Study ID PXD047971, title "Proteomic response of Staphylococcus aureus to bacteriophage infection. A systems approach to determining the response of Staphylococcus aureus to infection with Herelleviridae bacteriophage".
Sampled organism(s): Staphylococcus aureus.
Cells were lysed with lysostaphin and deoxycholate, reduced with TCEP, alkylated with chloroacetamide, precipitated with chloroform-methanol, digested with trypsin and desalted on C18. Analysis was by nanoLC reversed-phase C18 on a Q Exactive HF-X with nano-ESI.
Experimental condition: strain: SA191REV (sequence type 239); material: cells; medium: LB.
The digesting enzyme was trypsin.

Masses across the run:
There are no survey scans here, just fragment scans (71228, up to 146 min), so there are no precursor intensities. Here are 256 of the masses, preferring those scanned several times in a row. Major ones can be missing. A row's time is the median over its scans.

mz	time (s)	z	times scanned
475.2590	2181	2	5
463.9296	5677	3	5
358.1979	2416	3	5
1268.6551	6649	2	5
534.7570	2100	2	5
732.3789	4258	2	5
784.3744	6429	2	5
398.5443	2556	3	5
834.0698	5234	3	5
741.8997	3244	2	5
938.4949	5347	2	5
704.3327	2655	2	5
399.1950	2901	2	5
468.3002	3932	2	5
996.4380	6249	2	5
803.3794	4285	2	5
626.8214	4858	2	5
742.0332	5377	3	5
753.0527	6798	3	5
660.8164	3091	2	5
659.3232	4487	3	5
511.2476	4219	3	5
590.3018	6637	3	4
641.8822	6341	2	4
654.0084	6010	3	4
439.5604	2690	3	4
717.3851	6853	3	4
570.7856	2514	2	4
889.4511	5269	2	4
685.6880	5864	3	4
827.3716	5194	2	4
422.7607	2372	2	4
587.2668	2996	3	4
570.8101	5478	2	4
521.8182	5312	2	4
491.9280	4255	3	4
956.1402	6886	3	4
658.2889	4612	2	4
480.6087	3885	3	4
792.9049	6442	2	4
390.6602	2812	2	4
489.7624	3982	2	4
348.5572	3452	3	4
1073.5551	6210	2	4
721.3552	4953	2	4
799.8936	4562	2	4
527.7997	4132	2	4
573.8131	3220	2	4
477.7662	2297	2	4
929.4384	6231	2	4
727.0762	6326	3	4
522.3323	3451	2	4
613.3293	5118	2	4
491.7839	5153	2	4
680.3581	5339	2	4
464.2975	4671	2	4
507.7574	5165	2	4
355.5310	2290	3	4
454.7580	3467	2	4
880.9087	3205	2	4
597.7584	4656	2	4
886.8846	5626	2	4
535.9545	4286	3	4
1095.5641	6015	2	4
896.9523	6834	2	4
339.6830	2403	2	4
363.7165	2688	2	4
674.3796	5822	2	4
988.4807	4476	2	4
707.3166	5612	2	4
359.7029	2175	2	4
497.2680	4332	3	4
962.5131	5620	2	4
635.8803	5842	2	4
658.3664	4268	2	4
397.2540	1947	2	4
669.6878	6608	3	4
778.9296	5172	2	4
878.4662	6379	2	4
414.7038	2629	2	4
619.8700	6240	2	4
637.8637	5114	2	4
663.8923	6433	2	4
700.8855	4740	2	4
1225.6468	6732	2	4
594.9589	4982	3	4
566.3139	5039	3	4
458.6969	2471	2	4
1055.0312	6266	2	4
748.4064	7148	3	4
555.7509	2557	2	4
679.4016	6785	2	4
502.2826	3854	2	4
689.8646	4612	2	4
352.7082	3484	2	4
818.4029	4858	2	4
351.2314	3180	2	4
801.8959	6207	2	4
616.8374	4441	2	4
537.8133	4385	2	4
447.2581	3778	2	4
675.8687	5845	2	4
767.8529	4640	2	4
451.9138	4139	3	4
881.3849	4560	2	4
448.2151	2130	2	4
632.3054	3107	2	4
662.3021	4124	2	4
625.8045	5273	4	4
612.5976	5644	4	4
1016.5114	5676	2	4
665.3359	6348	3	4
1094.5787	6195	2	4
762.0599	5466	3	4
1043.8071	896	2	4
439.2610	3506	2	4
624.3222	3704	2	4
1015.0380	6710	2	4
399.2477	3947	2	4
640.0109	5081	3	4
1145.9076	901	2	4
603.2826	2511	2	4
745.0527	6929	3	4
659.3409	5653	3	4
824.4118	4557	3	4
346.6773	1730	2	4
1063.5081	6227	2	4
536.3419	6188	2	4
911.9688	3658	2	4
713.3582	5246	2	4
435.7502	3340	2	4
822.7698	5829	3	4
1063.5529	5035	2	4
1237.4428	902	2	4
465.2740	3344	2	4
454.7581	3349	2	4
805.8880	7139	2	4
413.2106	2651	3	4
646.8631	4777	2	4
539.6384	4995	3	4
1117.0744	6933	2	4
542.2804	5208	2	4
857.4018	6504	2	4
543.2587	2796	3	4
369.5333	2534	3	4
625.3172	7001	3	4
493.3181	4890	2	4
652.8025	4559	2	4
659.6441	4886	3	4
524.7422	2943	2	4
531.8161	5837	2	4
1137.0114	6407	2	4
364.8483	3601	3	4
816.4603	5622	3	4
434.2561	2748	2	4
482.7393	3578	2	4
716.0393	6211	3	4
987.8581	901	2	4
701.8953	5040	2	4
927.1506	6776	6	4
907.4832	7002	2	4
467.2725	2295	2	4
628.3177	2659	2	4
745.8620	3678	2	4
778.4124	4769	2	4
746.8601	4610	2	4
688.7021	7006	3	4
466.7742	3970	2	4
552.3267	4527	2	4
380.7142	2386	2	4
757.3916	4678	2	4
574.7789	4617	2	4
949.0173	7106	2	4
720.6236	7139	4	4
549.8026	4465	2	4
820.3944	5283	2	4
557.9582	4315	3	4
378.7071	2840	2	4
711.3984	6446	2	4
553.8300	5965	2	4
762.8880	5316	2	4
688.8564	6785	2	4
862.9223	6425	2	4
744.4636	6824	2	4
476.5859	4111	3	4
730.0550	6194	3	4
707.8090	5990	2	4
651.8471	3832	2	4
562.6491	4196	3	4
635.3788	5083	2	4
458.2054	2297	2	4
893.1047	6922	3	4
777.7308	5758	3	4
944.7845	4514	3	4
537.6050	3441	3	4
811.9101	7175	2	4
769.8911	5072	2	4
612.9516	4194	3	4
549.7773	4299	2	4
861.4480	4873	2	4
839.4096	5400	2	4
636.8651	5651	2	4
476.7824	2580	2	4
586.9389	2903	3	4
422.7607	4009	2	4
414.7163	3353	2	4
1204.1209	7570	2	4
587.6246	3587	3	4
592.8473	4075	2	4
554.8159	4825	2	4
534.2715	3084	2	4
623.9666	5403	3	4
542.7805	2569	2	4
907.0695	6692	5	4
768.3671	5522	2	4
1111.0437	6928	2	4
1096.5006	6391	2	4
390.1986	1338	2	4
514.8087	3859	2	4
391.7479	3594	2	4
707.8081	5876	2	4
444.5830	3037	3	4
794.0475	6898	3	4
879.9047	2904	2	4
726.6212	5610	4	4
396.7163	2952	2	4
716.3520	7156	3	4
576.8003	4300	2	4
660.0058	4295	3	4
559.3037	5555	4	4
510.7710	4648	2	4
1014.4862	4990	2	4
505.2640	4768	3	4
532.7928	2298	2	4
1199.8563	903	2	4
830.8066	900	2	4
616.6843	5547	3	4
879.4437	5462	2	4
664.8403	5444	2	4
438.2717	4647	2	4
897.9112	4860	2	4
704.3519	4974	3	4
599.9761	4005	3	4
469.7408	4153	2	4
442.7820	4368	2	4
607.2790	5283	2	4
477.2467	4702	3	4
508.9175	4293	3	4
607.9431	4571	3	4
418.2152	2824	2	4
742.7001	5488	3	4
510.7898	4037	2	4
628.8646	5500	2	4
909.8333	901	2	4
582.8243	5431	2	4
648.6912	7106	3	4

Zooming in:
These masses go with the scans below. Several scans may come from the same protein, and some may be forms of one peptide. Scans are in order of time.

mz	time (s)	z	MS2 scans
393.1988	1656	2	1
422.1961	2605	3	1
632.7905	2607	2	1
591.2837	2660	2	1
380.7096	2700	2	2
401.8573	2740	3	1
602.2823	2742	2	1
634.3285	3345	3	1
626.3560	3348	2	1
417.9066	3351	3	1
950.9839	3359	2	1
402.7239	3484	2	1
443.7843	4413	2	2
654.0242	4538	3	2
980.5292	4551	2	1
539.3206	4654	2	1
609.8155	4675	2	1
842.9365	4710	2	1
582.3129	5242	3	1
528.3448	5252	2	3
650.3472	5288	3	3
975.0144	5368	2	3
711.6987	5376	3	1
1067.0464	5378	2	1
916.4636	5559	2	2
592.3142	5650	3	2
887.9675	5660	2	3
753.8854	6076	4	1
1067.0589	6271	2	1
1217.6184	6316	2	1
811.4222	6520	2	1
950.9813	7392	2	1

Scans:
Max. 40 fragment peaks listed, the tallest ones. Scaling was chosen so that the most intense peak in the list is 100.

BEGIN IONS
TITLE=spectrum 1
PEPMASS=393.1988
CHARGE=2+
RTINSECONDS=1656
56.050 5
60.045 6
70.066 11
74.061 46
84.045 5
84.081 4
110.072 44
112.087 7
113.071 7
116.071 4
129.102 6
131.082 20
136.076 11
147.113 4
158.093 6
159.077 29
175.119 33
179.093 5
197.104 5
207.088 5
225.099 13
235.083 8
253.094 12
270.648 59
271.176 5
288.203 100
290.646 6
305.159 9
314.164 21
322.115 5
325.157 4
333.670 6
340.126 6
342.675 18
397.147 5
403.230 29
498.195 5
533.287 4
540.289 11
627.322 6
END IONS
Annotated peaks:
m/z 175.12: y1 +R
m/z 288.20: y2 +L
m/z 403.23: y3 +D
m/z 540.29: y4 +H
m/z 270.65: y4 2+
m/z 627.32: y5 +S
m/z 314.16: y5 2+
m/z 342.68: y6 2+ +G
m/z 159.08: b2 +TG
m/z 498.20: b5 +SHD
m/z 158.09: y1-NH3
m/z 271.18: y2-NH3
m/z 305.16: y5-H2O 2+
m/z 333.67: y6-H2O 2+
m/z 74.06: a1
m/z 131.08: a2
m/z 197.10: internal SH-CO
m/z 207.09: internal SH-H2O
m/z 225.10: internal SH
m/z 253.09: internal HD
m/z 322.12: internal SHD-H2O
m/z 340.13: internal SHD
m/z 397.15: internal GSHD
m/z 60.05: imm S
m/z 110.07: imm H
m/z 112.09: imm R-NH3
Call: TGSHDLR
How sure: confident
Other possibilities: none in contention
Protein: Inosine-5'-monophosphate dehydrogenase (guaB, P65169)

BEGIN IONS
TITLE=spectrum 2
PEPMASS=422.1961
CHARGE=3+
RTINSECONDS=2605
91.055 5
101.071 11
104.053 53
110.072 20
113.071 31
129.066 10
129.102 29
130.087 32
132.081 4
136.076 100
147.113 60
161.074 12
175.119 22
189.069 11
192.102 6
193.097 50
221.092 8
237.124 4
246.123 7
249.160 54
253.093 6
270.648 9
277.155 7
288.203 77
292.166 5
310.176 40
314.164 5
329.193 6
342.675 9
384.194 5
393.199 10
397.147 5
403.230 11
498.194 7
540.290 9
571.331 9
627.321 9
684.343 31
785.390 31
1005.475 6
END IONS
Compared with scan 1, this peptide measures about 479.18 Da heavier. The peaks in common include scan 1's y1, y2, y3, y4, y4 2+, y5, y5 2+ and y6 2+.
Annotated peaks:
m/z 175.12: y1 +R
m/z 288.20: y2 +L
m/z 403.23: y3 +D
m/z 540.29: y4 +H
m/z 270.65: y4 2+
m/z 627.32: y5 +S
m/z 314.16: y5 2+
m/z 684.34: y6 +G
m/z 342.68: y6 2+
m/z 785.39: y7 +T
m/z 393.20: y7 2+
m/z 1005.48: y9 +GY
m/z 129.07: b2 +AG
m/z 384.19: y7-H2O 2+
m/z 101.07: a2
m/z 161.07: internal GM-CO
m/z 189.07: internal GM
m/z 193.10: internal GY-CO
m/z 221.09: internal GY
m/z 253.09: internal HD
m/z 397.15: internal GSHD
m/z 104.05: imm M
m/z 110.07: imm H
m/z 136.08: imm Y
Call: AGMGYTGSHDLR
How sure: confident
Other possibilities: none in contention
Protein: Inosine-5'-monophosphate dehydrogenase (guaB, P65169)

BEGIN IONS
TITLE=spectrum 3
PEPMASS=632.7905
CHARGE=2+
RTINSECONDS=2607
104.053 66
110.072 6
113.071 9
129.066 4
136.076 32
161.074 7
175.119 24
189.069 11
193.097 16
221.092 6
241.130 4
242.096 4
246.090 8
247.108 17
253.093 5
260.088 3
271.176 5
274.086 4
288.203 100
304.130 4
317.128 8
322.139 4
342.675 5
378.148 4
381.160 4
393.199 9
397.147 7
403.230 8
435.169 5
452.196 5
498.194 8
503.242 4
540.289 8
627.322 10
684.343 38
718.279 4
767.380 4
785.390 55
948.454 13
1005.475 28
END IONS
The same neutral mass as scan 2, in a different charge state and at about the same time. Recurring here: that scan's y3, y4, y5, y6, y6 2+, y7, y7 2+ and y9.
Annotated peaks:
m/z 175.12: y1 +R
m/z 288.20: y2 +L
m/z 403.23: y3 +D
m/z 540.29: y4 +H
m/z 627.32: y5 +S
m/z 684.34: y6 +G
m/z 342.68: y6 2+
m/z 785.39: y7 +T
m/z 393.20: y7 2+
m/z 948.45: y8 +Y
m/z 1005.48: y9 +G
m/z 503.24: y9 2+
m/z 129.07: b2 +AG
m/z 317.13: b4 +MG
m/z 271.18: y2-NH3
m/z 767.38: y7-H2O
m/z 242.10: b3-H2O
m/z 161.07: internal GM-CO
m/z 189.07: internal GM
m/z 193.10: internal GY-CO
m/z 221.09: internal GY
m/z 246.09: internal GMG
m/z 253.09: internal HD
m/z 304.13: internal GYT-H2O
m/z 322.14: internal GYT
m/z 397.15: internal GSHD
m/z 104.05: imm M
m/z 110.07: imm H
m/z 136.08: imm Y
Call: AGMGYTGSHDLR
How sure: confident
Other possibilities: none in contention
Protein: Inosine-5'-monophosphate dehydrogenase (guaB, P65169)

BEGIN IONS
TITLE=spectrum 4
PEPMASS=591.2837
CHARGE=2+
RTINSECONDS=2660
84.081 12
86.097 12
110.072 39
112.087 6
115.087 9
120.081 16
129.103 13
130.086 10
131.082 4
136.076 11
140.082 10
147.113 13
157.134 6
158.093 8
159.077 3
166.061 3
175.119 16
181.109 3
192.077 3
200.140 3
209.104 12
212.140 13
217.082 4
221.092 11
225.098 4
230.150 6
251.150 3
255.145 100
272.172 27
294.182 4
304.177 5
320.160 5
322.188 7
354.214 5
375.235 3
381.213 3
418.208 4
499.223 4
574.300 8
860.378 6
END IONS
Annotated peaks:
m/z 147.11: y1 +K
m/z 294.18: y2 +F
m/z 381.21: y3 +S
m/z 860.38: y7
m/z 499.22: y8 2+ +H
m/z 322.19: b3 +ALH
m/z 129.10: y1-H2O
m/z 130.09: y1-NH3
m/z 304.18: b3-H2O
m/z 157.13: a2
m/z 84.08: imm K-NH3
m/z 86.10: imm L/I
m/z 110.07: imm H
m/z 120.08: imm F
m/z 136.08: imm Y
Call: ALHSDNYSFK
How sure: confident
Other possibilities: none in contention
Protein: Multifunctional fusion protein (moaA, A0A380EMU3)

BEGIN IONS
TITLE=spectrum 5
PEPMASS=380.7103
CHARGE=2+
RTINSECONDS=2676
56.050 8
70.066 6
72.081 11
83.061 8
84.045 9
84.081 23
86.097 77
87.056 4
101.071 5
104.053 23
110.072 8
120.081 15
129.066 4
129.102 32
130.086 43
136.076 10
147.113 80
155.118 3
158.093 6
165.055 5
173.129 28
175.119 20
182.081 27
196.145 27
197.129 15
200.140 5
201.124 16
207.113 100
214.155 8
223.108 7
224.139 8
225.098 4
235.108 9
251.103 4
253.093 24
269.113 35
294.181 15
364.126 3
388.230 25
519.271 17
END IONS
Annotated peaks:
m/z 175.12: y1 +R
m/z 388.23: y4 +GGV
m/z 519.27: y5 +M
m/z 158.09: y1-NH3
m/z 224.14: b2-H2O
m/z 101.07: a1
m/z 214.16: a2
m/z 72.08: imm V
m/z 84.05: imm Q-NH3
m/z 86.10: imm L/I
m/z 104.05: imm M
Call: QLMGGVR
How sure: likely
Other possibilities: none in contention
Protein: Inosine-5'-monophosphate dehydrogenase (guaB, P65169), if the peptide is right

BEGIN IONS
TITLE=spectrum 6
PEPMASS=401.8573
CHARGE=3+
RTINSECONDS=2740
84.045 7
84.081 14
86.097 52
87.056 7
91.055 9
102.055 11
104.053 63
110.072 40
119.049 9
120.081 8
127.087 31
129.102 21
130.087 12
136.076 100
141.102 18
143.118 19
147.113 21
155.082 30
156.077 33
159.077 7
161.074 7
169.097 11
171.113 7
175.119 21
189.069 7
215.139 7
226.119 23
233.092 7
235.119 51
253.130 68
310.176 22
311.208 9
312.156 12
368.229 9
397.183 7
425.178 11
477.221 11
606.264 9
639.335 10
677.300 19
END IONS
Annotated peaks:
m/z 156.08: y1 +H
m/z 253.13: y2 +P
m/z 477.22: y4 +SH
m/z 606.26: y5 +E
m/z 677.30: y6 +A
m/z 189.07: b2 +MG
m/z 235.12: y2-H2O
m/z 161.07: a2
m/z 226.12: internal GPA
m/z 425.18: internal AESH
m/z 84.05: imm E-H2O
m/z 86.10: imm L/I
m/z 102.06: imm E
m/z 104.05: imm M
m/z 110.07: imm H
Call: MGPAGLAESHPH
How sure: confident
Other possibilities: none in contention
Protein: Inosine-5'-monophosphate dehydrogenase (guaB, P65169)

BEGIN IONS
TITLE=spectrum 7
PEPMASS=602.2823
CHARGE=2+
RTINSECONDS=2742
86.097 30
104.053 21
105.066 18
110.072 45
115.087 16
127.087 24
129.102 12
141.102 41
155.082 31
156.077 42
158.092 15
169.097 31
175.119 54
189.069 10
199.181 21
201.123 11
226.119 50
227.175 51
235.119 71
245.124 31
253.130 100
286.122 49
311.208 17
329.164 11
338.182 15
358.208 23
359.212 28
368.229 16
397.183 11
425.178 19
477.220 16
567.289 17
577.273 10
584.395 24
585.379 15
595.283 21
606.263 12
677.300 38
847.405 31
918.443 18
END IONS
Same neutral mass as scan 6, in a different charge state and at about the same time. Recurring here: scan 6's b2, y1, y2, y4, y5 and y6.
Annotated peaks:
m/z 156.08: y1 +H
m/z 253.13: y2 +P
m/z 477.22: y4 +SH
m/z 606.26: y5 +E
m/z 677.30: y6 +A
m/z 847.41: y8 +GL
m/z 918.44: y9 +A
m/z 189.07: b2 +MG
m/z 286.12: b3 +P
m/z 235.12: y2-H2O
m/z 226.12: internal GPA
m/z 425.18: internal AESH
m/z 86.10: imm L/I
m/z 104.05: imm M
m/z 110.07: imm H
Call: MGPAGLAESHPH
How sure: confident
Other possibilities: none in contention
Protein: Inosine-5'-monophosphate dehydrogenase (guaB, P65169)

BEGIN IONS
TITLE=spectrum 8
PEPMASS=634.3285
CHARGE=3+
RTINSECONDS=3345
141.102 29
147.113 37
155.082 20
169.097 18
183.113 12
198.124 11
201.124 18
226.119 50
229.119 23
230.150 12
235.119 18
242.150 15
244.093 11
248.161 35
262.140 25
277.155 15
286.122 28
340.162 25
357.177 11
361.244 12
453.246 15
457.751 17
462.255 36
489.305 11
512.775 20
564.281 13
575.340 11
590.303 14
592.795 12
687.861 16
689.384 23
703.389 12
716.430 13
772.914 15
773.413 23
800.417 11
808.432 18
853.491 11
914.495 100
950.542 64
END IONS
Relative to scan 7, the neutral mass is about 697.41 Da heavier. Shared peaks include that scan's b3. Shifted by that mass: that scan's y1 to 853.49 (y7 here), y2 to 950.54 (y8 here).
Annotated peaks:
m/z 147.11: y1 +K
m/z 248.16: y2 +T
m/z 361.24: y3 +I
m/z 489.31: y4 +Q
m/z 716.43: y6 +NI
m/z 853.49: y7 +H
m/z 950.54: y8 +P
m/z 687.86: y12 2+
m/z 772.91: y14 2+ +GL
m/z 808.43: y15 2+ +A
m/z 286.12: b3 +MGP
m/z 230.15: y2-H2O
m/z 226.12: internal GPA
m/z 242.15: internal AGL
m/z 590.30: internal PHNIQ
m/z 703.39: internal PHNIQI
m/z 773.41: y14 2+ isotope
Call: MGPAGLAESHPHNIQITK
How sure: confident
Other possibilities: none in contention
Protein: Inosine-5'-monophosphate dehydrogenase (guaB, P65169)

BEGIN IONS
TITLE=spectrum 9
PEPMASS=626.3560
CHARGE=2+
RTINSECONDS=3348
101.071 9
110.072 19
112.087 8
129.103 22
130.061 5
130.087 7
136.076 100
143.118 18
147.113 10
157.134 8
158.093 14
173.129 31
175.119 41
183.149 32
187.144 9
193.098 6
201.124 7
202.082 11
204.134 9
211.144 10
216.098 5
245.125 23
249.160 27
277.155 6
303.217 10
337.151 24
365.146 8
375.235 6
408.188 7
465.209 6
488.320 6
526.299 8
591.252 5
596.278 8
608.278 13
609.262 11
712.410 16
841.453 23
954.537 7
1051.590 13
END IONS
Annotated peaks:
m/z 175.12: y1 +R
m/z 375.24: y3 +TV
m/z 488.32: y4 +I
m/z 712.41: y6 +SH
m/z 841.45: y7 +E
m/z 954.54: y8 +I
m/z 1051.59: y9 +P
m/z 526.30: y9 2+
m/z 201.12: b2 +TV
m/z 158.09: y1-NH3
m/z 173.13: a2
m/z 110.07: imm H
m/z 112.09: imm R-NH3
Call: TVPIESHITVR
How sure: confident
Other possibilities: none in contention
Protein: Cytosolic protein containing multiple CBS domains (AS572_09580, A0A162FEW9)

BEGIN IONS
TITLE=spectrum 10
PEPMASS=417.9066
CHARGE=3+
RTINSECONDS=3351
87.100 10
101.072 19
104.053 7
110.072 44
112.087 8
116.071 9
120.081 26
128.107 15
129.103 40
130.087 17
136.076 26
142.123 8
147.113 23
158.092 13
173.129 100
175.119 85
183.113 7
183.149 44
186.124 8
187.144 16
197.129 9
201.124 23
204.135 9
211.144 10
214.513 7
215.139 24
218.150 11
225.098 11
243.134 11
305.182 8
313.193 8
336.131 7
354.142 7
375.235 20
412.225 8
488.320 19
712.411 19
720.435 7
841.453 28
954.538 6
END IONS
Same neutral mass as scan 9, at another charge and at about the same time. The peaks in common include scan 9's b2, y1, y3, y4, y6, y7 and y8.
Annotated peaks:
m/z 175.12: y1 +R
m/z 375.24: y3 +TV
m/z 488.32: y4 +I
m/z 313.19: y5 2+ +H
m/z 712.41: y6 +S
m/z 841.45: y7 +E
m/z 954.54: y8 +I
m/z 201.12: b2 +TV
m/z 158.09: y1-NH3
m/z 183.11: b2-H2O
m/z 173.13: a2
m/z 183.15: internal PI-CO
m/z 187.14: internal IT-CO
m/z 197.13: internal VP
m/z 211.14: internal PI
m/z 215.14: internal IT
m/z 225.10: internal SH
m/z 243.13: internal IE
m/z 336.13: internal ESH-H2O
m/z 354.14: internal ESH
m/z 110.07: imm H
m/z 112.09: imm R-NH3
Call: TVPIESHITVR
How sure: confident
Other possibilities: none in contention
Protein: Cytosolic protein containing multiple CBS domains (AS572_09580, A0A162FEW9)

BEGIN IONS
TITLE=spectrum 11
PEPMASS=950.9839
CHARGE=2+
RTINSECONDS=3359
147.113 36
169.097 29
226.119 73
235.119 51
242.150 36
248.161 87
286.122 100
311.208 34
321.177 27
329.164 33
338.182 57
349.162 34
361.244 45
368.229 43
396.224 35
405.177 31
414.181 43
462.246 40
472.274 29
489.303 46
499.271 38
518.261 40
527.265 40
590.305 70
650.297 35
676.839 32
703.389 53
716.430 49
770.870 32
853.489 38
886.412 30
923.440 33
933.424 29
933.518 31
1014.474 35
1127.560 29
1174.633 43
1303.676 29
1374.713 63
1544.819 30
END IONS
Same neutral mass as scan 8, at another charge and at about the same time. Shared peaks include scan 8's b3, y1, y2, y3, y4, y6 and y7.
Annotated peaks:
m/z 147.11: y1 +K
m/z 248.16: y2 +T
m/z 361.24: y3 +I
m/z 489.30: y4 +Q
m/z 716.43: y6 +NI
m/z 853.49: y7 +H
m/z 1174.63: y10 +SHP
m/z 1303.68: y11 +E
m/z 1374.71: y12 +A
m/z 1544.82: y14 +GL
m/z 286.12: b3 +MGP
m/z 414.18: b5 +AG
m/z 527.27: b6 +L
m/z 650.30: b13 2+
m/z 770.87: b15 2+ +IQ
m/z 472.27: y4-NH3
m/z 933.52: y8-NH3
m/z 933.42: b10-H2O
m/z 499.27: a6
m/z 169.10: internal PA
m/z 226.12: internal GPA
m/z 235.12: internal HP
m/z 242.15: internal IQ
m/z 349.16: internal PHN
m/z 462.25: internal PHNI
m/z 590.31: internal PHNIQ
m/z 703.39: internal PHNIQI
Call: MGPAGLAESHPHNIQITK
How sure: probable
Other possibilities: none in contention
Protein: Inosine-5'-monophosphate dehydrogenase (guaB, P65169)

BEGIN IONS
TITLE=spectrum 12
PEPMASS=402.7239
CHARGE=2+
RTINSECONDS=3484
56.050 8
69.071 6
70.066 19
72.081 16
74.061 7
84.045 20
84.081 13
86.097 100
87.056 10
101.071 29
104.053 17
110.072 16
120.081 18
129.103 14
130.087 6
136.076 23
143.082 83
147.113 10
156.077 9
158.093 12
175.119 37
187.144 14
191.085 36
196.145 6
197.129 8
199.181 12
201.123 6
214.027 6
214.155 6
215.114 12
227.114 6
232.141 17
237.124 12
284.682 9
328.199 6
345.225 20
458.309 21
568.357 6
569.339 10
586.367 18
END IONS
Annotated peaks:
m/z 175.12: y1 +R
m/z 232.14: y2 +G
m/z 345.23: y3 +L
m/z 458.31: y4 +L
m/z 586.37: y5 +Q
m/z 158.09: y1-NH3
m/z 215.11: y2-NH3
m/z 328.20: y3-NH3
m/z 569.34: y5-NH3
m/z 191.09: a2
m/z 84.05: imm Q-NH3
m/z 86.10: imm L/I
m/z 101.07: imm Q
m/z 104.05: imm M
Call: SMQLLGR
How sure: confident
Other possibilities: none in contention
Protein: Cytosolic protein containing multiple CBS domains (AS572_09580, A0A162FEW9)

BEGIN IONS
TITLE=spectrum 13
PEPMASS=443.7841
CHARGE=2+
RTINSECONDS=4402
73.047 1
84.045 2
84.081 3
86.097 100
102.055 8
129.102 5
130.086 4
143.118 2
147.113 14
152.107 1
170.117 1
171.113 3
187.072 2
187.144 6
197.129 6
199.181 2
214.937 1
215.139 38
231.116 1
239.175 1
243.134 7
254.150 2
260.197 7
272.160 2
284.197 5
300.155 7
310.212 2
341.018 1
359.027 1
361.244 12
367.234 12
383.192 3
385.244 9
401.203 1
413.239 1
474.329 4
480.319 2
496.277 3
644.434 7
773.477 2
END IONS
Annotated peaks:
m/z 147.11: y1 +K
m/z 260.20: y2 +I
m/z 361.24: y3 +T
m/z 474.33: y4 +I
m/z 644.43: y6 +GL
m/z 773.48: y7 +E
m/z 243.13: b2 +LE
m/z 300.16: b3 +G
m/z 413.24: b4 +L
m/z 129.10: y1-H2O
m/z 130.09: y1-NH3
m/z 215.14: a2
m/z 272.16: a3
m/z 385.24: a4
m/z 143.12: internal GL-CO
m/z 171.11: internal GL
m/z 187.07: internal EG
m/z 284.20: internal GLI
m/z 84.05: imm E-H2O
m/z 84.08: imm K-NH3
m/z 86.10: imm L/I
m/z 102.06: imm E
Call: LEGLITIK
How sure: confident
Other possibilities: none in contention
Protein: Inosine-5'-monophosphate dehydrogenase (guaB, P65169)

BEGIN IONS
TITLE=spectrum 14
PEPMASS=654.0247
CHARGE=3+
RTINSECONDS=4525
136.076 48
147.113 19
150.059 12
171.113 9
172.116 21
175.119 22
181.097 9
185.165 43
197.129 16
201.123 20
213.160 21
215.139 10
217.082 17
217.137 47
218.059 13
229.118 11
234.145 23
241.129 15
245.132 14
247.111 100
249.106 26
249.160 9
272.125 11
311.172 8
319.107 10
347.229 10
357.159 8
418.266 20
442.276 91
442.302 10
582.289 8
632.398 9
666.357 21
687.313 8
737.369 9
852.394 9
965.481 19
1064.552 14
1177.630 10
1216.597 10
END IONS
Annotated peaks:
m/z 147.11: y1 +K
m/z 234.15: y2 +S
m/z 737.37: y7
m/z 852.39: y8 +D
m/z 965.48: y9 +I
m/z 1064.55: y10 +V
m/z 1177.63: y11 +L
m/z 213.16: b2 +LV
m/z 185.17: a2
m/z 272.13: internal GVD
Call: LVEAGVDVLVIDTAHGHSK
How sure: probable
Other possibilities: none in contention
Protein: Inosine-5'-monophosphate dehydrogenase (guaB, P65169)

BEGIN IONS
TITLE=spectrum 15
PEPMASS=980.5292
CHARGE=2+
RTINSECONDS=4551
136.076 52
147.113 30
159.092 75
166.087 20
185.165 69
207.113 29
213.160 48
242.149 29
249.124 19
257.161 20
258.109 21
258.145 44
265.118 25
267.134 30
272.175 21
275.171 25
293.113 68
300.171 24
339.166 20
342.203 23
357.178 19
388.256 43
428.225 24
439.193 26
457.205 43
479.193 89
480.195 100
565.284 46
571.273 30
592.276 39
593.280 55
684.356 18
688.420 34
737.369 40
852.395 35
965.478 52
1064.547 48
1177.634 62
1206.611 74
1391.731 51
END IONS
Same neutral mass as scan 14, at another charge and at about the same time. Shared peaks include scan 14's b2, y1, y7, y8, y9, y10 and y11.
Annotated peaks:
m/z 147.11: y1 +K
m/z 428.23: y4 +GHS
m/z 565.28: y5 +H
m/z 737.37: y7 +TA
m/z 852.40: y8 +D
m/z 965.48: y9 +I
m/z 1064.55: y10 +V
m/z 1177.63: y11 +L
m/z 1391.73: y13 +DV
m/z 213.16: b2 +LV
m/z 342.20: b3 +E
m/z 684.36: b7
m/z 185.17: a2
m/z 258.11: internal EAG
m/z 357.18: internal VEAG
Call: LVEAGVDVLVIDTAHGHSK
How sure: confident
Other possibilities: none in contention
Protein: Inosine-5'-monophosphate dehydrogenase (guaB, P65169)

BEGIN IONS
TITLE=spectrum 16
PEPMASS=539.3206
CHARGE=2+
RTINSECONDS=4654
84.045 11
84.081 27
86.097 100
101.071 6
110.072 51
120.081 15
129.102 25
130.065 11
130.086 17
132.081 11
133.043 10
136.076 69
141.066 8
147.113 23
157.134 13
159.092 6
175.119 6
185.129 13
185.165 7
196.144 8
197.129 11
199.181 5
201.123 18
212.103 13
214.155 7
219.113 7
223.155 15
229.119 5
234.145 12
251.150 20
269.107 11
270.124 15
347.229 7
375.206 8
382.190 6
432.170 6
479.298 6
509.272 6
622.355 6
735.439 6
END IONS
Annotated peaks:
m/z 147.11: y1 +K
m/z 509.27: y5
m/z 622.36: y6 +I
m/z 735.44: y7 +L
m/z 129.10: y1-H2O
m/z 130.09: y1-NH3
m/z 141.07: b2-H2O
m/z 212.10: b3-H2O
m/z 84.08: imm K-NH3
m/z 86.10: imm L/I
m/z 120.08: imm F
Call: GTAILITGGFK
How sure: probable
Other possibilities: none in contention
Protein: Cytosolic protein containing multiple CBS domains (AS572_09580, A0A162FEW9)

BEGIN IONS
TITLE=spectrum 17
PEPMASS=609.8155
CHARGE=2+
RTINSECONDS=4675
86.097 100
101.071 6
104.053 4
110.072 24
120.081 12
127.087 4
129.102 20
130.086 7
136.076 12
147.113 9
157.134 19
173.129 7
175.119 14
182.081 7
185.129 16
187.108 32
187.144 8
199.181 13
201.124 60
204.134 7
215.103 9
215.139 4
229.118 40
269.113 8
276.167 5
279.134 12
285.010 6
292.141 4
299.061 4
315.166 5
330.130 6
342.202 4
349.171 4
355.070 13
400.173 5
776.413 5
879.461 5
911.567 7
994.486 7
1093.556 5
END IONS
Annotated peaks:
m/z 147.11: y1 +K
m/z 349.17: y3 +SD
m/z 776.41: y7
m/z 215.10: b2 +DV
m/z 330.13: b3 +D
m/z 129.10: y1-H2O
m/z 130.09: y1-NH3
m/z 187.11: a2
m/z 315.17: internal SVQ
m/z 86.10: imm L/I
m/z 101.07: imm Q
Call: DVDLSVQLSDK
How sure: confident
Other possibilities: none in contention
Protein: Inosine-5'-monophosphate dehydrogenase (guaB, P65169)

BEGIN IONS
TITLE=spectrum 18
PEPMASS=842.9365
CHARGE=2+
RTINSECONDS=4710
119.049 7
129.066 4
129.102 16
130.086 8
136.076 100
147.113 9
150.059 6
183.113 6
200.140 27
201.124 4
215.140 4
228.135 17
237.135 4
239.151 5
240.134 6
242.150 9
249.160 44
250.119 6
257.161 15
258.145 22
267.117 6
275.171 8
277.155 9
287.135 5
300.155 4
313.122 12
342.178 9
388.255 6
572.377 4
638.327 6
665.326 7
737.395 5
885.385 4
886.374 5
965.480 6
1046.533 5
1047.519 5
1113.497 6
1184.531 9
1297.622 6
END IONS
Annotated peaks:
m/z 147.11: y1 +K
m/z 275.17: y2 +Q
m/z 388.26: y3 +I
m/z 572.38: y5 +AL
m/z 228.14: b2 +NI
m/z 342.18: b3 +N
m/z 885.39: b7
m/z 1113.50: b9 +LD
m/z 1184.53: b10 +A
m/z 1297.62: b11 +L
m/z 129.10: y1-H2O
m/z 130.09: y1-NH3
m/z 257.16: y2-H2O
m/z 258.15: y2-NH3
m/z 200.14: a2
m/z 242.15: internal IQ
m/z 300.16: internal LDA
m/z 136.08: imm Y
Call: NINYQHDLDALIQK
How sure: confident
Other possibilities: none in contention
Protein: a variant or close relative of Multifunctional fusion protein (moaA, A0A380EMU3)

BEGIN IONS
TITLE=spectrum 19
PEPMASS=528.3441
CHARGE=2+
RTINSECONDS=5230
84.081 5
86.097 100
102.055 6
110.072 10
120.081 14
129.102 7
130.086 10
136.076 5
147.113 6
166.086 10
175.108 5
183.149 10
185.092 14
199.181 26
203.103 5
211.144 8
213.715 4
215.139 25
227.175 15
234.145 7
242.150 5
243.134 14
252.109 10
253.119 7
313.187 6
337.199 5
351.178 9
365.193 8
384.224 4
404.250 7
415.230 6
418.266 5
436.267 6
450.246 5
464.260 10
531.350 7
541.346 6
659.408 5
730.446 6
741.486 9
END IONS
Annotated peaks:
m/z 147.11: y1 +K
m/z 234.15: y2 +S
m/z 404.25: y4 +GI
m/z 659.41: y7 +AAI
m/z 730.45: y8 +A
m/z 227.18: b2 +LL
m/z 129.10: y1-H2O
m/z 130.09: y1-NH3
m/z 199.18: a2
m/z 242.15: internal VAA
m/z 313.19: internal VAAA
m/z 84.08: imm K-NH3
m/z 86.10: imm L/I
Call: LLVAAAIGISK
How sure: confident
Other possibilities: none in contention
Protein: Inosine-5'-monophosphate dehydrogenase (guaB, P65169)

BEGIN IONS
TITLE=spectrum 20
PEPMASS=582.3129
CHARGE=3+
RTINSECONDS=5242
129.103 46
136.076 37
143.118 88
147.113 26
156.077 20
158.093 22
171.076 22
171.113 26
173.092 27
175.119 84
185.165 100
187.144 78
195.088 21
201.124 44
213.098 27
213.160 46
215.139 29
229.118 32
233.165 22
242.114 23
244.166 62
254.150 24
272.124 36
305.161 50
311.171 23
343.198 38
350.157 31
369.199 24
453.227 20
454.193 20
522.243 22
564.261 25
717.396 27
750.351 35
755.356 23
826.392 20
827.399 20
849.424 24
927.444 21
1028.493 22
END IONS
Against scan 15, the neutral mass is about 215.13 Da lighter. Shared peaks include scan 15's b2. Moved by the same mass: scan 15's y4 to 213.10 (y2 here), y5 to 350.16 (y3 here), y7 to 522.24 (y5 here), y9 to 750.35 (y7 here), y10 to 849.42 (y8 here).
Annotated peaks:
m/z 156.08: y1 +H
m/z 213.10: y2 +G
m/z 350.16: y3 +H
m/z 522.24: y5 +TA
m/z 750.35: y7 +ID
m/z 849.42: y8 +V
m/z 213.16: b2 +LV
m/z 195.09: y2-H2O
m/z 185.17: a2
m/z 272.12: internal GVD
Call: LVEAGVDVLVIDTAHGH
How sure: probable
Other possibilities: none in contention
Protein: Inosine-5'-monophosphate dehydrogenase (guaB, P65169)

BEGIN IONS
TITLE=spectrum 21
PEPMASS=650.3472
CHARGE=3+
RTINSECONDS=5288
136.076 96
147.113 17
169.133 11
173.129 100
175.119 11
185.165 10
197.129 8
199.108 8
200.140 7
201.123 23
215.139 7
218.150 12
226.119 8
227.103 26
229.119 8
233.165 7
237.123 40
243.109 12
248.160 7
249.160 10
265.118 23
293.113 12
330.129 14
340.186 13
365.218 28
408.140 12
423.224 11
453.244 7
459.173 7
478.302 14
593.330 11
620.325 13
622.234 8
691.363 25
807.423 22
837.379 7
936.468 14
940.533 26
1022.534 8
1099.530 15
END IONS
Annotated peaks:
m/z 147.11: y1 +K
m/z 248.16: y2 +T
m/z 620.33: y6
m/z 691.36: y7 +A
m/z 265.12: b2 +TY
m/z 237.12: a2
m/z 243.11: internal AGN
m/z 340.19: internal PEI
m/z 136.08: imm Y
Call: TYPEITLVAGNVATAEATK
How sure: probable
Other possibilities: none in contention
Protein: Inosine-5'-monophosphate dehydrogenase (guaB, P65169)
Likely interfering peptide: SIYEDVDIFAK (2+, m/z 650.32): b2 201.12, y2 218.15, y3 365.22, y4 478.30, y5 593.33, y7 807.42, y8 936.47, y9 1099.53

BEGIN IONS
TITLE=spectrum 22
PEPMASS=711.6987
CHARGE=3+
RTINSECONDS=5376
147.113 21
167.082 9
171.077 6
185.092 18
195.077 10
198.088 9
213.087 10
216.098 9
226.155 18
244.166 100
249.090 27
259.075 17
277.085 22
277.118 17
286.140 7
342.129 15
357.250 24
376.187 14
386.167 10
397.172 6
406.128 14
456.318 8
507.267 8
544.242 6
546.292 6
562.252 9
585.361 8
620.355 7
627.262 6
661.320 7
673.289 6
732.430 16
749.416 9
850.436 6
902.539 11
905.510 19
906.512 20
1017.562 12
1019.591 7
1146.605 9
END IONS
Annotated peaks:
m/z 507.27: y4
m/z 620.36: y5 +I
m/z 850.44: y7 +TE
Call: LGSLLAGTEESPGATEIFQGR
How sure: possible
Other possibilities: none in contention
Protein: Inosine-5'-monophosphate dehydrogenase (guaB, P65169), if the peptide is right
Likely interfering peptide: M[Oxidation]EEDGLFEVLPK (2+, m/z 711.84): y1 147.11, y2 244.17, b2 277.09, y3 357.25, b3 406.13, y4 456.32, y5 585.36, y6 732.43, y8 902.54, y9 1017.56, y10 1146.61

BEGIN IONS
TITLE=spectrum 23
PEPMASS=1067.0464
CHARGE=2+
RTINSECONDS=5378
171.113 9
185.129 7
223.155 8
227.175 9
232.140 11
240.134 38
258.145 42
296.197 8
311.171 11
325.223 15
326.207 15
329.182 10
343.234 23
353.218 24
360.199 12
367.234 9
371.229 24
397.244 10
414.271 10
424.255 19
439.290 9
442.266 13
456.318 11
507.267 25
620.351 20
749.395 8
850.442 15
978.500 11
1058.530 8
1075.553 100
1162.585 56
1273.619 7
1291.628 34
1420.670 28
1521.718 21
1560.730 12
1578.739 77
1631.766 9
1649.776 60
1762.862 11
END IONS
Annotated peaks:
m/z 232.14: y2 +GR
m/z 360.20: y3 +Q
m/z 507.27: y4 +F
m/z 620.35: y5 +I
m/z 749.40: y6 +E
m/z 850.44: y7 +T
m/z 978.50: y9 +GA
m/z 1075.55: y10 +P
m/z 1162.59: y11 +S
m/z 1291.63: y12 +E
m/z 1420.67: y13 +E
m/z 1521.72: y14 +T
m/z 1578.74: y15 +G
m/z 1649.78: y16 +A
m/z 1762.86: y17 +L
m/z 171.11: b2 +LG
m/z 258.15: b3 +S
m/z 371.23: b4 +L
m/z 1058.53: b11
m/z 1273.62: y12-H2O
m/z 1560.73: y15-H2O
m/z 1631.77: y16-H2O
m/z 240.13: b3-H2O
m/z 353.22: b4-H2O
m/z 343.23: a4
m/z 185.13: internal LA
m/z 227.18: internal LL
Call: LGSLLAGTEESPGATEIFQGR
How sure: confident
Other possibilities: none in contention
Protein: Inosine-5'-monophosphate dehydrogenase (guaB, P65169)

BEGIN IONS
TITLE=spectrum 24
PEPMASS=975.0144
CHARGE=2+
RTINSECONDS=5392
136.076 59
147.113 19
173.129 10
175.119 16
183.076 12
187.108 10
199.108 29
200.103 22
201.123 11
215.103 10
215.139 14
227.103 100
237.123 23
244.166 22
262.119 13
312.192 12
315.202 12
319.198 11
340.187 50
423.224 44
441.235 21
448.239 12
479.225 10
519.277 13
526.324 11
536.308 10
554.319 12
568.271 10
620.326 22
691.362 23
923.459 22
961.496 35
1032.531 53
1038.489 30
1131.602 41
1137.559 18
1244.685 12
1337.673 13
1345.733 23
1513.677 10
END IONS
Same neutral mass as scan 21, in a different charge state, but 2 min later. The peaks in common include scan 21's y1, y6 and y7.
Annotated peaks:
m/z 147.11: y1 +K
m/z 319.20: y3 +AT
m/z 448.24: y4 +E
m/z 519.28: y5 +A
m/z 620.33: y6 +T
m/z 691.36: y7 +A
m/z 961.50: y10 +GNV
m/z 1032.53: y11 +A
m/z 1131.60: y12 +V
m/z 1244.69: y13 +L
m/z 1345.73: y14 +T
m/z 237.12: a2
m/z 340.19: internal PEI
m/z 441.24: internal PEIT
m/z 554.32: internal PEITL
m/z 136.08: imm Y
Call: TYPEITLVAGNVATAEATK
How sure: confident
Other possibilities: none in contention
Protein: Inosine-5'-monophosphate dehydrogenase (guaB, P65169)

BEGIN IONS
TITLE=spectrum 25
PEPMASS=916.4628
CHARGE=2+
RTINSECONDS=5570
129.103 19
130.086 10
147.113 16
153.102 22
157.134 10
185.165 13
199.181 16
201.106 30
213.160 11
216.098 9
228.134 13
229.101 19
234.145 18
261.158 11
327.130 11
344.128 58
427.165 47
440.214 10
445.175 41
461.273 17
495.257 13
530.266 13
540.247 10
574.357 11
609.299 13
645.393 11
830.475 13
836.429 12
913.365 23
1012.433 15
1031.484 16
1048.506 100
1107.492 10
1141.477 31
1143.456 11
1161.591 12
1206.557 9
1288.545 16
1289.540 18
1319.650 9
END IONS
Annotated peaks:
m/z 147.11: y1 +K
m/z 261.16: y2 +N
m/z 495.26: y4 +SF
m/z 609.30: y5 +N
m/z 836.43: y7 +NL
m/z 1048.51: y9 +PD
m/z 1161.59: y10 +I
m/z 129.10: y1-H2O
m/z 130.09: y1-NH3
m/z 1031.48: y9-NH3
m/z 199.18: a2
m/z 327.13: internal PDN
m/z 344.13: internal PMD
m/z 440.21: internal IPDN
m/z 445.18: internal PMDT
Call: LIPMDTIPDNLNSFNK
How sure: probable
Other possibilities: none in contention
Protein: Rhodanese-like domain-containing protein (GAY51_06280, A0A6B1REW3)

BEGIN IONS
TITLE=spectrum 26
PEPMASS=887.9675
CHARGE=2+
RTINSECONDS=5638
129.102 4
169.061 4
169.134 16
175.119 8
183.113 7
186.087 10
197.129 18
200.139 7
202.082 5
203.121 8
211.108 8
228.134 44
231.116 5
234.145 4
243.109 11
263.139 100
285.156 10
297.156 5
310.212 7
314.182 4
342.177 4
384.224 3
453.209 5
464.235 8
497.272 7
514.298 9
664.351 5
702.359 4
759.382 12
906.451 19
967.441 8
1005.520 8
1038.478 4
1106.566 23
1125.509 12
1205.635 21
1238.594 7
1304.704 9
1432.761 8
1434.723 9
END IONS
Annotated peaks:
m/z 234.15: y2 +SK
m/z 464.24: y4 +TE
m/z 664.35: y6 +TV
m/z 967.44: y9 +GMD
m/z 1038.48: y10 +A
m/z 1125.51: y11 +S
m/z 1238.59: y12 +I
m/z 1434.72: y14 +PV
m/z 228.13: b2 +LN
m/z 129.10: y1-H2O
m/z 211.11: b2-NH3
m/z 200.14: a2
m/z 310.21: internal IPV
Call: LNIPVISAGMDTVTESK
How sure: confident
Other possibilities: none in contention
Protein: Inosine-5'-monophosphate dehydrogenase (guaB, P65169)
Likely interfering peptide: GQGVQVVTVFGGMPIER (2+, m/z 887.47): y1 175.12, b2 186.09, b3 243.11, b4 342.18, y4 514.30, y6 702.36, y7 759.38, y8 906.45, y9 1005.52, y10 1106.57, y11 1205.64, y12 1304.70, y13 1432.76

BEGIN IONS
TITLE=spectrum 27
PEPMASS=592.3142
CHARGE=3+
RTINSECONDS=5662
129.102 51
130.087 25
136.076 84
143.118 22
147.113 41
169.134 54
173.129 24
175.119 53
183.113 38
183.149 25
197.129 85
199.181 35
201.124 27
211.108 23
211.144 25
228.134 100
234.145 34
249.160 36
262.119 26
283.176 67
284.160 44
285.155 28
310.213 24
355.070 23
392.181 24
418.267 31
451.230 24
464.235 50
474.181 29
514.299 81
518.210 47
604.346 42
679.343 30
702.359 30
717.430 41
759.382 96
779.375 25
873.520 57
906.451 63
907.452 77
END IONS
Same neutral mass as scan 26, in a different charge state and at about the same time. Recurring here: that scan's b2, y2 and y4.
Annotated peaks:
m/z 147.11: y1 +K
m/z 234.15: y2 +S
m/z 464.24: y4 +TE
m/z 779.38: y7 +DTV
m/z 228.13: b2 +LN
m/z 129.10: y1-H2O
m/z 130.09: y1-NH3
m/z 211.11: b2-NH3
Call: LNIPVISAGMDTVTESK
How sure: probable
Other possibilities: none in contention
Protein: Inosine-5'-monophosphate dehydrogenase (guaB, P65169)

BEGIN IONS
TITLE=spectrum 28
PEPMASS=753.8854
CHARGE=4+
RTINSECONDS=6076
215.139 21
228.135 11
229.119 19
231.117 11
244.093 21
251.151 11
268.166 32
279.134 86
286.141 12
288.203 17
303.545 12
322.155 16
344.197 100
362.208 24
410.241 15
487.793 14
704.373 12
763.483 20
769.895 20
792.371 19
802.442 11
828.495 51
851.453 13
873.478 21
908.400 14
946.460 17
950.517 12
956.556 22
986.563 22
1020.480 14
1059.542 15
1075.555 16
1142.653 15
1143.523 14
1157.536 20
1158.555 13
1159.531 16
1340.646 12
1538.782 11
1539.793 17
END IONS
Annotated peaks: none made
Call: no peptide assigned

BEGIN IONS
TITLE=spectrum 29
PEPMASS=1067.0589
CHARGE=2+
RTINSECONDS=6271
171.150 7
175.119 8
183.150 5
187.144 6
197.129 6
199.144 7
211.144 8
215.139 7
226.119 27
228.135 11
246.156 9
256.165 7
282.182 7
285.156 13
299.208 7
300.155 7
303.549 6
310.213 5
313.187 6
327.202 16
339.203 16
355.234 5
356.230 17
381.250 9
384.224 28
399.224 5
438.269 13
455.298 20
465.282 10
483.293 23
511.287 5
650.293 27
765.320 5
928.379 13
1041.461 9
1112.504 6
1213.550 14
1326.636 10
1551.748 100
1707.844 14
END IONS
Annotated peaks:
m/z 175.12: y1 +R
m/z 246.16: y2 +A
m/z 650.29: y6
m/z 765.32: y7 +D
m/z 928.38: y8 +Y
m/z 1041.46: y9 +I
m/z 1112.50: y10 +A
m/z 1213.55: y11 +T
m/z 1326.64: y12 +I
m/z 1551.75: y14 +PQ
m/z 1707.84: y16 +GV
m/z 199.14: b2 +VV
m/z 327.20: b4 +AG
m/z 483.29: b6 +VG
m/z 465.28: b6-H2O
m/z 171.15: a2
m/z 299.21: a4
m/z 455.30: a6
m/z 187.14: internal IT-CO
m/z 197.13: internal VP
m/z 215.14: internal IT
m/z 226.12: internal PQ
m/z 228.14: internal VAG
m/z 256.17: internal VGV
m/z 285.16: internal AGVG
m/z 313.19: internal GVGV
m/z 339.20: internal PQI
m/z 438.27: internal VPQI
m/z 511.29: internal PQITA
Call: VVAGVGVPQITAIYDCATEAR
How sure: confident
Other possibilities: none in contention
Protein: Inosine-5'-monophosphate dehydrogenase (guaB, P65169)

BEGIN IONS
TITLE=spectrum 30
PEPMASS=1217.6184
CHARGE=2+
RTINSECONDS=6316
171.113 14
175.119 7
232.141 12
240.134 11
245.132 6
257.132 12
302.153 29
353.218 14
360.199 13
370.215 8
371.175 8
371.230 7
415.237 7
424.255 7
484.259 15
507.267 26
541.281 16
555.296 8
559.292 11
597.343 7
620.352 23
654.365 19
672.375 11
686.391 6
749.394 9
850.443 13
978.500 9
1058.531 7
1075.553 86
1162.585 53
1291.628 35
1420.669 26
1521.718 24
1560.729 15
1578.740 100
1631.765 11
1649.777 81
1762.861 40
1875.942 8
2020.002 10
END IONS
Compared with scan 23, this peptide measures about 301.14 Da heavier. Recurring here: scan 23's y10, y11, y12, y13, y14, y15, y16 and y17. Moved by the same mass: scan 23's b3 to 559.29 (b6 here), b4 to 672.38 (b7 here).
Annotated peaks:
m/z 175.12: y1 +R
m/z 232.14: y2 +G
m/z 360.20: y3 +Q
m/z 507.27: y4 +F
m/z 620.35: y5 +I
m/z 749.39: y6 +E
m/z 850.44: y7 +T
m/z 978.50: y9 +GA
m/z 1075.55: y10 +P
m/z 1162.59: y11 +S
m/z 1291.63: y12 +E
m/z 1420.67: y13 +E
m/z 1521.72: y14 +T
m/z 1578.74: y15 +G
m/z 1649.78: y16 +A
m/z 1762.86: y17 +L
m/z 1875.94: y18 +L
m/z 2020.00: y20 +GS
m/z 171.11: b2 +AV
m/z 302.15: b3 +M
m/z 415.24: b4 +L
m/z 559.29: b6 +GS
m/z 672.38: b7 +L
m/z 1058.53: y10-NH3
m/z 1560.73: y15-H2O
m/z 1631.77: y16-H2O
m/z 541.28: b6-H2O
m/z 654.37: b7-H2O
m/z 245.13: internal ML
m/z 371.23: internal LGSL
Call: AVMLGSLLAGTEESPGATEIFQGR
How sure: confident
Other possibilities: none in contention
Protein: Inosine-5'-monophosphate dehydrogenase (guaB, P65169)

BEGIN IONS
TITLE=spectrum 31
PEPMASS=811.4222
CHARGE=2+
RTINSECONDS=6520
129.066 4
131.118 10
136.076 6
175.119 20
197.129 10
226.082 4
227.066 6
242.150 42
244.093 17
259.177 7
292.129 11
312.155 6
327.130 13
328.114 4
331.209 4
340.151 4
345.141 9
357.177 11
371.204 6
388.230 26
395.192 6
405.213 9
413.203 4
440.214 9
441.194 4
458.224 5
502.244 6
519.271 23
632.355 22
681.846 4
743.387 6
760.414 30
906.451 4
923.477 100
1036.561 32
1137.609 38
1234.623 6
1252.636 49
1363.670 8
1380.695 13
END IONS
Annotated peaks:
m/z 175.12: y1 +R
m/z 331.21: y3 +GV
m/z 388.23: y4 +G
m/z 519.27: y5 +M
m/z 632.36: y6 +L
m/z 760.41: y7 +Q
m/z 923.48: y8 +Y
m/z 1036.56: y9 +I
m/z 1137.61: y10 +T
m/z 1252.64: y11 +D
m/z 1380.70: y12 +Q
m/z 129.07: b2 +GA
m/z 242.15: b3 +L
m/z 1234.62: b11
m/z 371.20: y4-NH3
m/z 502.24: y5-NH3
m/z 743.39: y7-NH3
m/z 906.45: y8-NH3
m/z 1363.67: y12-NH3
m/z 681.85: y12-H2O 2+
m/z 244.09: internal QD
m/z 292.13: internal YQ
m/z 327.13: internal QDT-H2O
m/z 345.14: internal QDT
m/z 357.18: internal LQD
m/z 405.21: internal IYQ
m/z 458.22: internal LQDT
m/z 136.08: imm Y
Call: GALQDTIYQLMGGVR
How sure: confident
Other possibilities: none in contention
Protein: Inosine-5'-monophosphate dehydrogenase (guaB, P65169)

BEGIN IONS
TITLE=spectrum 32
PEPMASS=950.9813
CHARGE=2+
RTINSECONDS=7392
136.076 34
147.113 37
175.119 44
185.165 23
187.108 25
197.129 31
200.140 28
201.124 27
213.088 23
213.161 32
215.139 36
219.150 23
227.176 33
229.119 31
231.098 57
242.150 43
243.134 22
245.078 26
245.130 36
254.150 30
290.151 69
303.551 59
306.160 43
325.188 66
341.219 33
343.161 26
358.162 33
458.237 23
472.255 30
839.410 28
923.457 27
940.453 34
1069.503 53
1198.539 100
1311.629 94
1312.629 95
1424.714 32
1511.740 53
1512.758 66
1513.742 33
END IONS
Annotated peaks:
m/z 175.12: y1 +R
m/z 306.16: y2 +M
m/z 839.41: y6
m/z 940.45: y7 +T
m/z 1069.50: y8 +E
m/z 1198.54: y9 +E
m/z 1311.63: y10 +I
m/z 1424.71: y11 +I
m/z 1511.74: y12 +S
m/z 290.15: b3 +AAF
m/z 458.24: b5-H2O
m/z 136.08: imm Y
m/z 1312.63: y10 isotope
Call: AAFVSIIEETIQYEMR via the M+1 peak
How sure: confident
Other possibilities: none in contention
Protein: Cytosolic protein containing multiple CBS domains (AS572_09580, A0A162FEW9)

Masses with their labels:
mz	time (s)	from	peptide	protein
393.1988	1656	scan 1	TGSHDLR	guaB
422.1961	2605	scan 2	AGMGYTGSHDLR	guaB
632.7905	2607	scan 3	AGMGYTGSHDLR	guaB
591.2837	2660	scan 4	ALHSDNYSFK	moaA
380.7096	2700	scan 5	QLMGGVR (uncertain)	guaB, if the peptide is right
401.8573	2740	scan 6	MGPAGLAESHPH	guaB
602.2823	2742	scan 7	MGPAGLAESHPH	guaB
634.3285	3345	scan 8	MGPAGLAESHPHNIQITK	guaB
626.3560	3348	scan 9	TVPIESHITVR	Cytosolic protein containing multiple CBS domains (A0A162FEW9)
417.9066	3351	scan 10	TVPIESHITVR	Cytosolic protein containing multiple CBS domains (A0A162FEW9)
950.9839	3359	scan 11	MGPAGLAESHPHNIQITK	guaB
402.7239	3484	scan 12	SMQLLGR	Cytosolic protein containing multiple CBS domains (A0A162FEW9)
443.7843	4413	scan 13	LEGLITIK	guaB
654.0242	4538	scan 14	LVEAGVDVLVIDTAHGHSK	guaB
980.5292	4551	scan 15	LVEAGVDVLVIDTAHGHSK	guaB
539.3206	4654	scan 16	GTAILITGGFK	Cytosolic protein containing multiple CBS domains (A0A162FEW9)
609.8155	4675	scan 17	DVDLSVQLSDK	guaB
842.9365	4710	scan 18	NINYQHDLDALIQK	a variant or close relative of moaA
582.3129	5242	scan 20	LVEAGVDVLVIDTAHGH	guaB
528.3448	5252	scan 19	LLVAAAIGISK	guaB
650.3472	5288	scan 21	TYPEITLVAGNVATAEATK	guaB
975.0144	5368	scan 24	TYPEITLVAGNVATAEATK	guaB
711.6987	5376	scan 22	LGSLLAGTEESPGATEIFQGR (uncertain)	guaB, if the peptide is right
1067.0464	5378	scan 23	LGSLLAGTEESPGATEIFQGR	guaB
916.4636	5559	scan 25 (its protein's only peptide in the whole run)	LIPMDTIPDNLNSFNK	Rhodanese-like domain-containing protein (A0A6B1REW3) (rests on one peptide)
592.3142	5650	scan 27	LNIPVISAGMDTVTESK	guaB
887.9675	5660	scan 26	LNIPVISAGMDTVTESK	guaB
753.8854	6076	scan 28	unknown	-
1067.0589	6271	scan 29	VVAGVGVPQITAIYDCATEAR	guaB
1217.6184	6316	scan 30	AVMLGSLLAGTEESPGATEIFQGR	guaB
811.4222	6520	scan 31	GALQDTIYQLMGGVR	guaB
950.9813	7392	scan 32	AAFVSIIEETIQYEMR via the M+1 peak	Cytosolic protein containing multiple CBS domains (A0A162FEW9)

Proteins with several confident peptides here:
- Scans 1, 2, 3, 6, 7, 8, 11, 13, 14, 15, 17, 19, 20, 21, 23, 24, 26, 27, 29, 30 and 31: 15 peptides of Inosine-5'-monophosphate dehydrogenase (guaB, P65169). These scans cover residues 29-39, 42-58, 194-201, 220-230, 239-257, 269-287, 311-331, 359-382, 427-453 and 464-481 of its 488 residues. Scans 5 and 22 may belong here too.
- Scans 4 and 18: 2 peptides of Multifunctional fusion protein (moaA, A0A380EMU3) or of its close relatives.
- Scans 9, 10, 12, 16 and 32: 4 peptides of Cytosolic protein containing multiple CBS domains (AS572_09580, A0A162FEW9). These scans cover residues 134-144, 304-310, 351-366 and 385-395 of its 432 residues.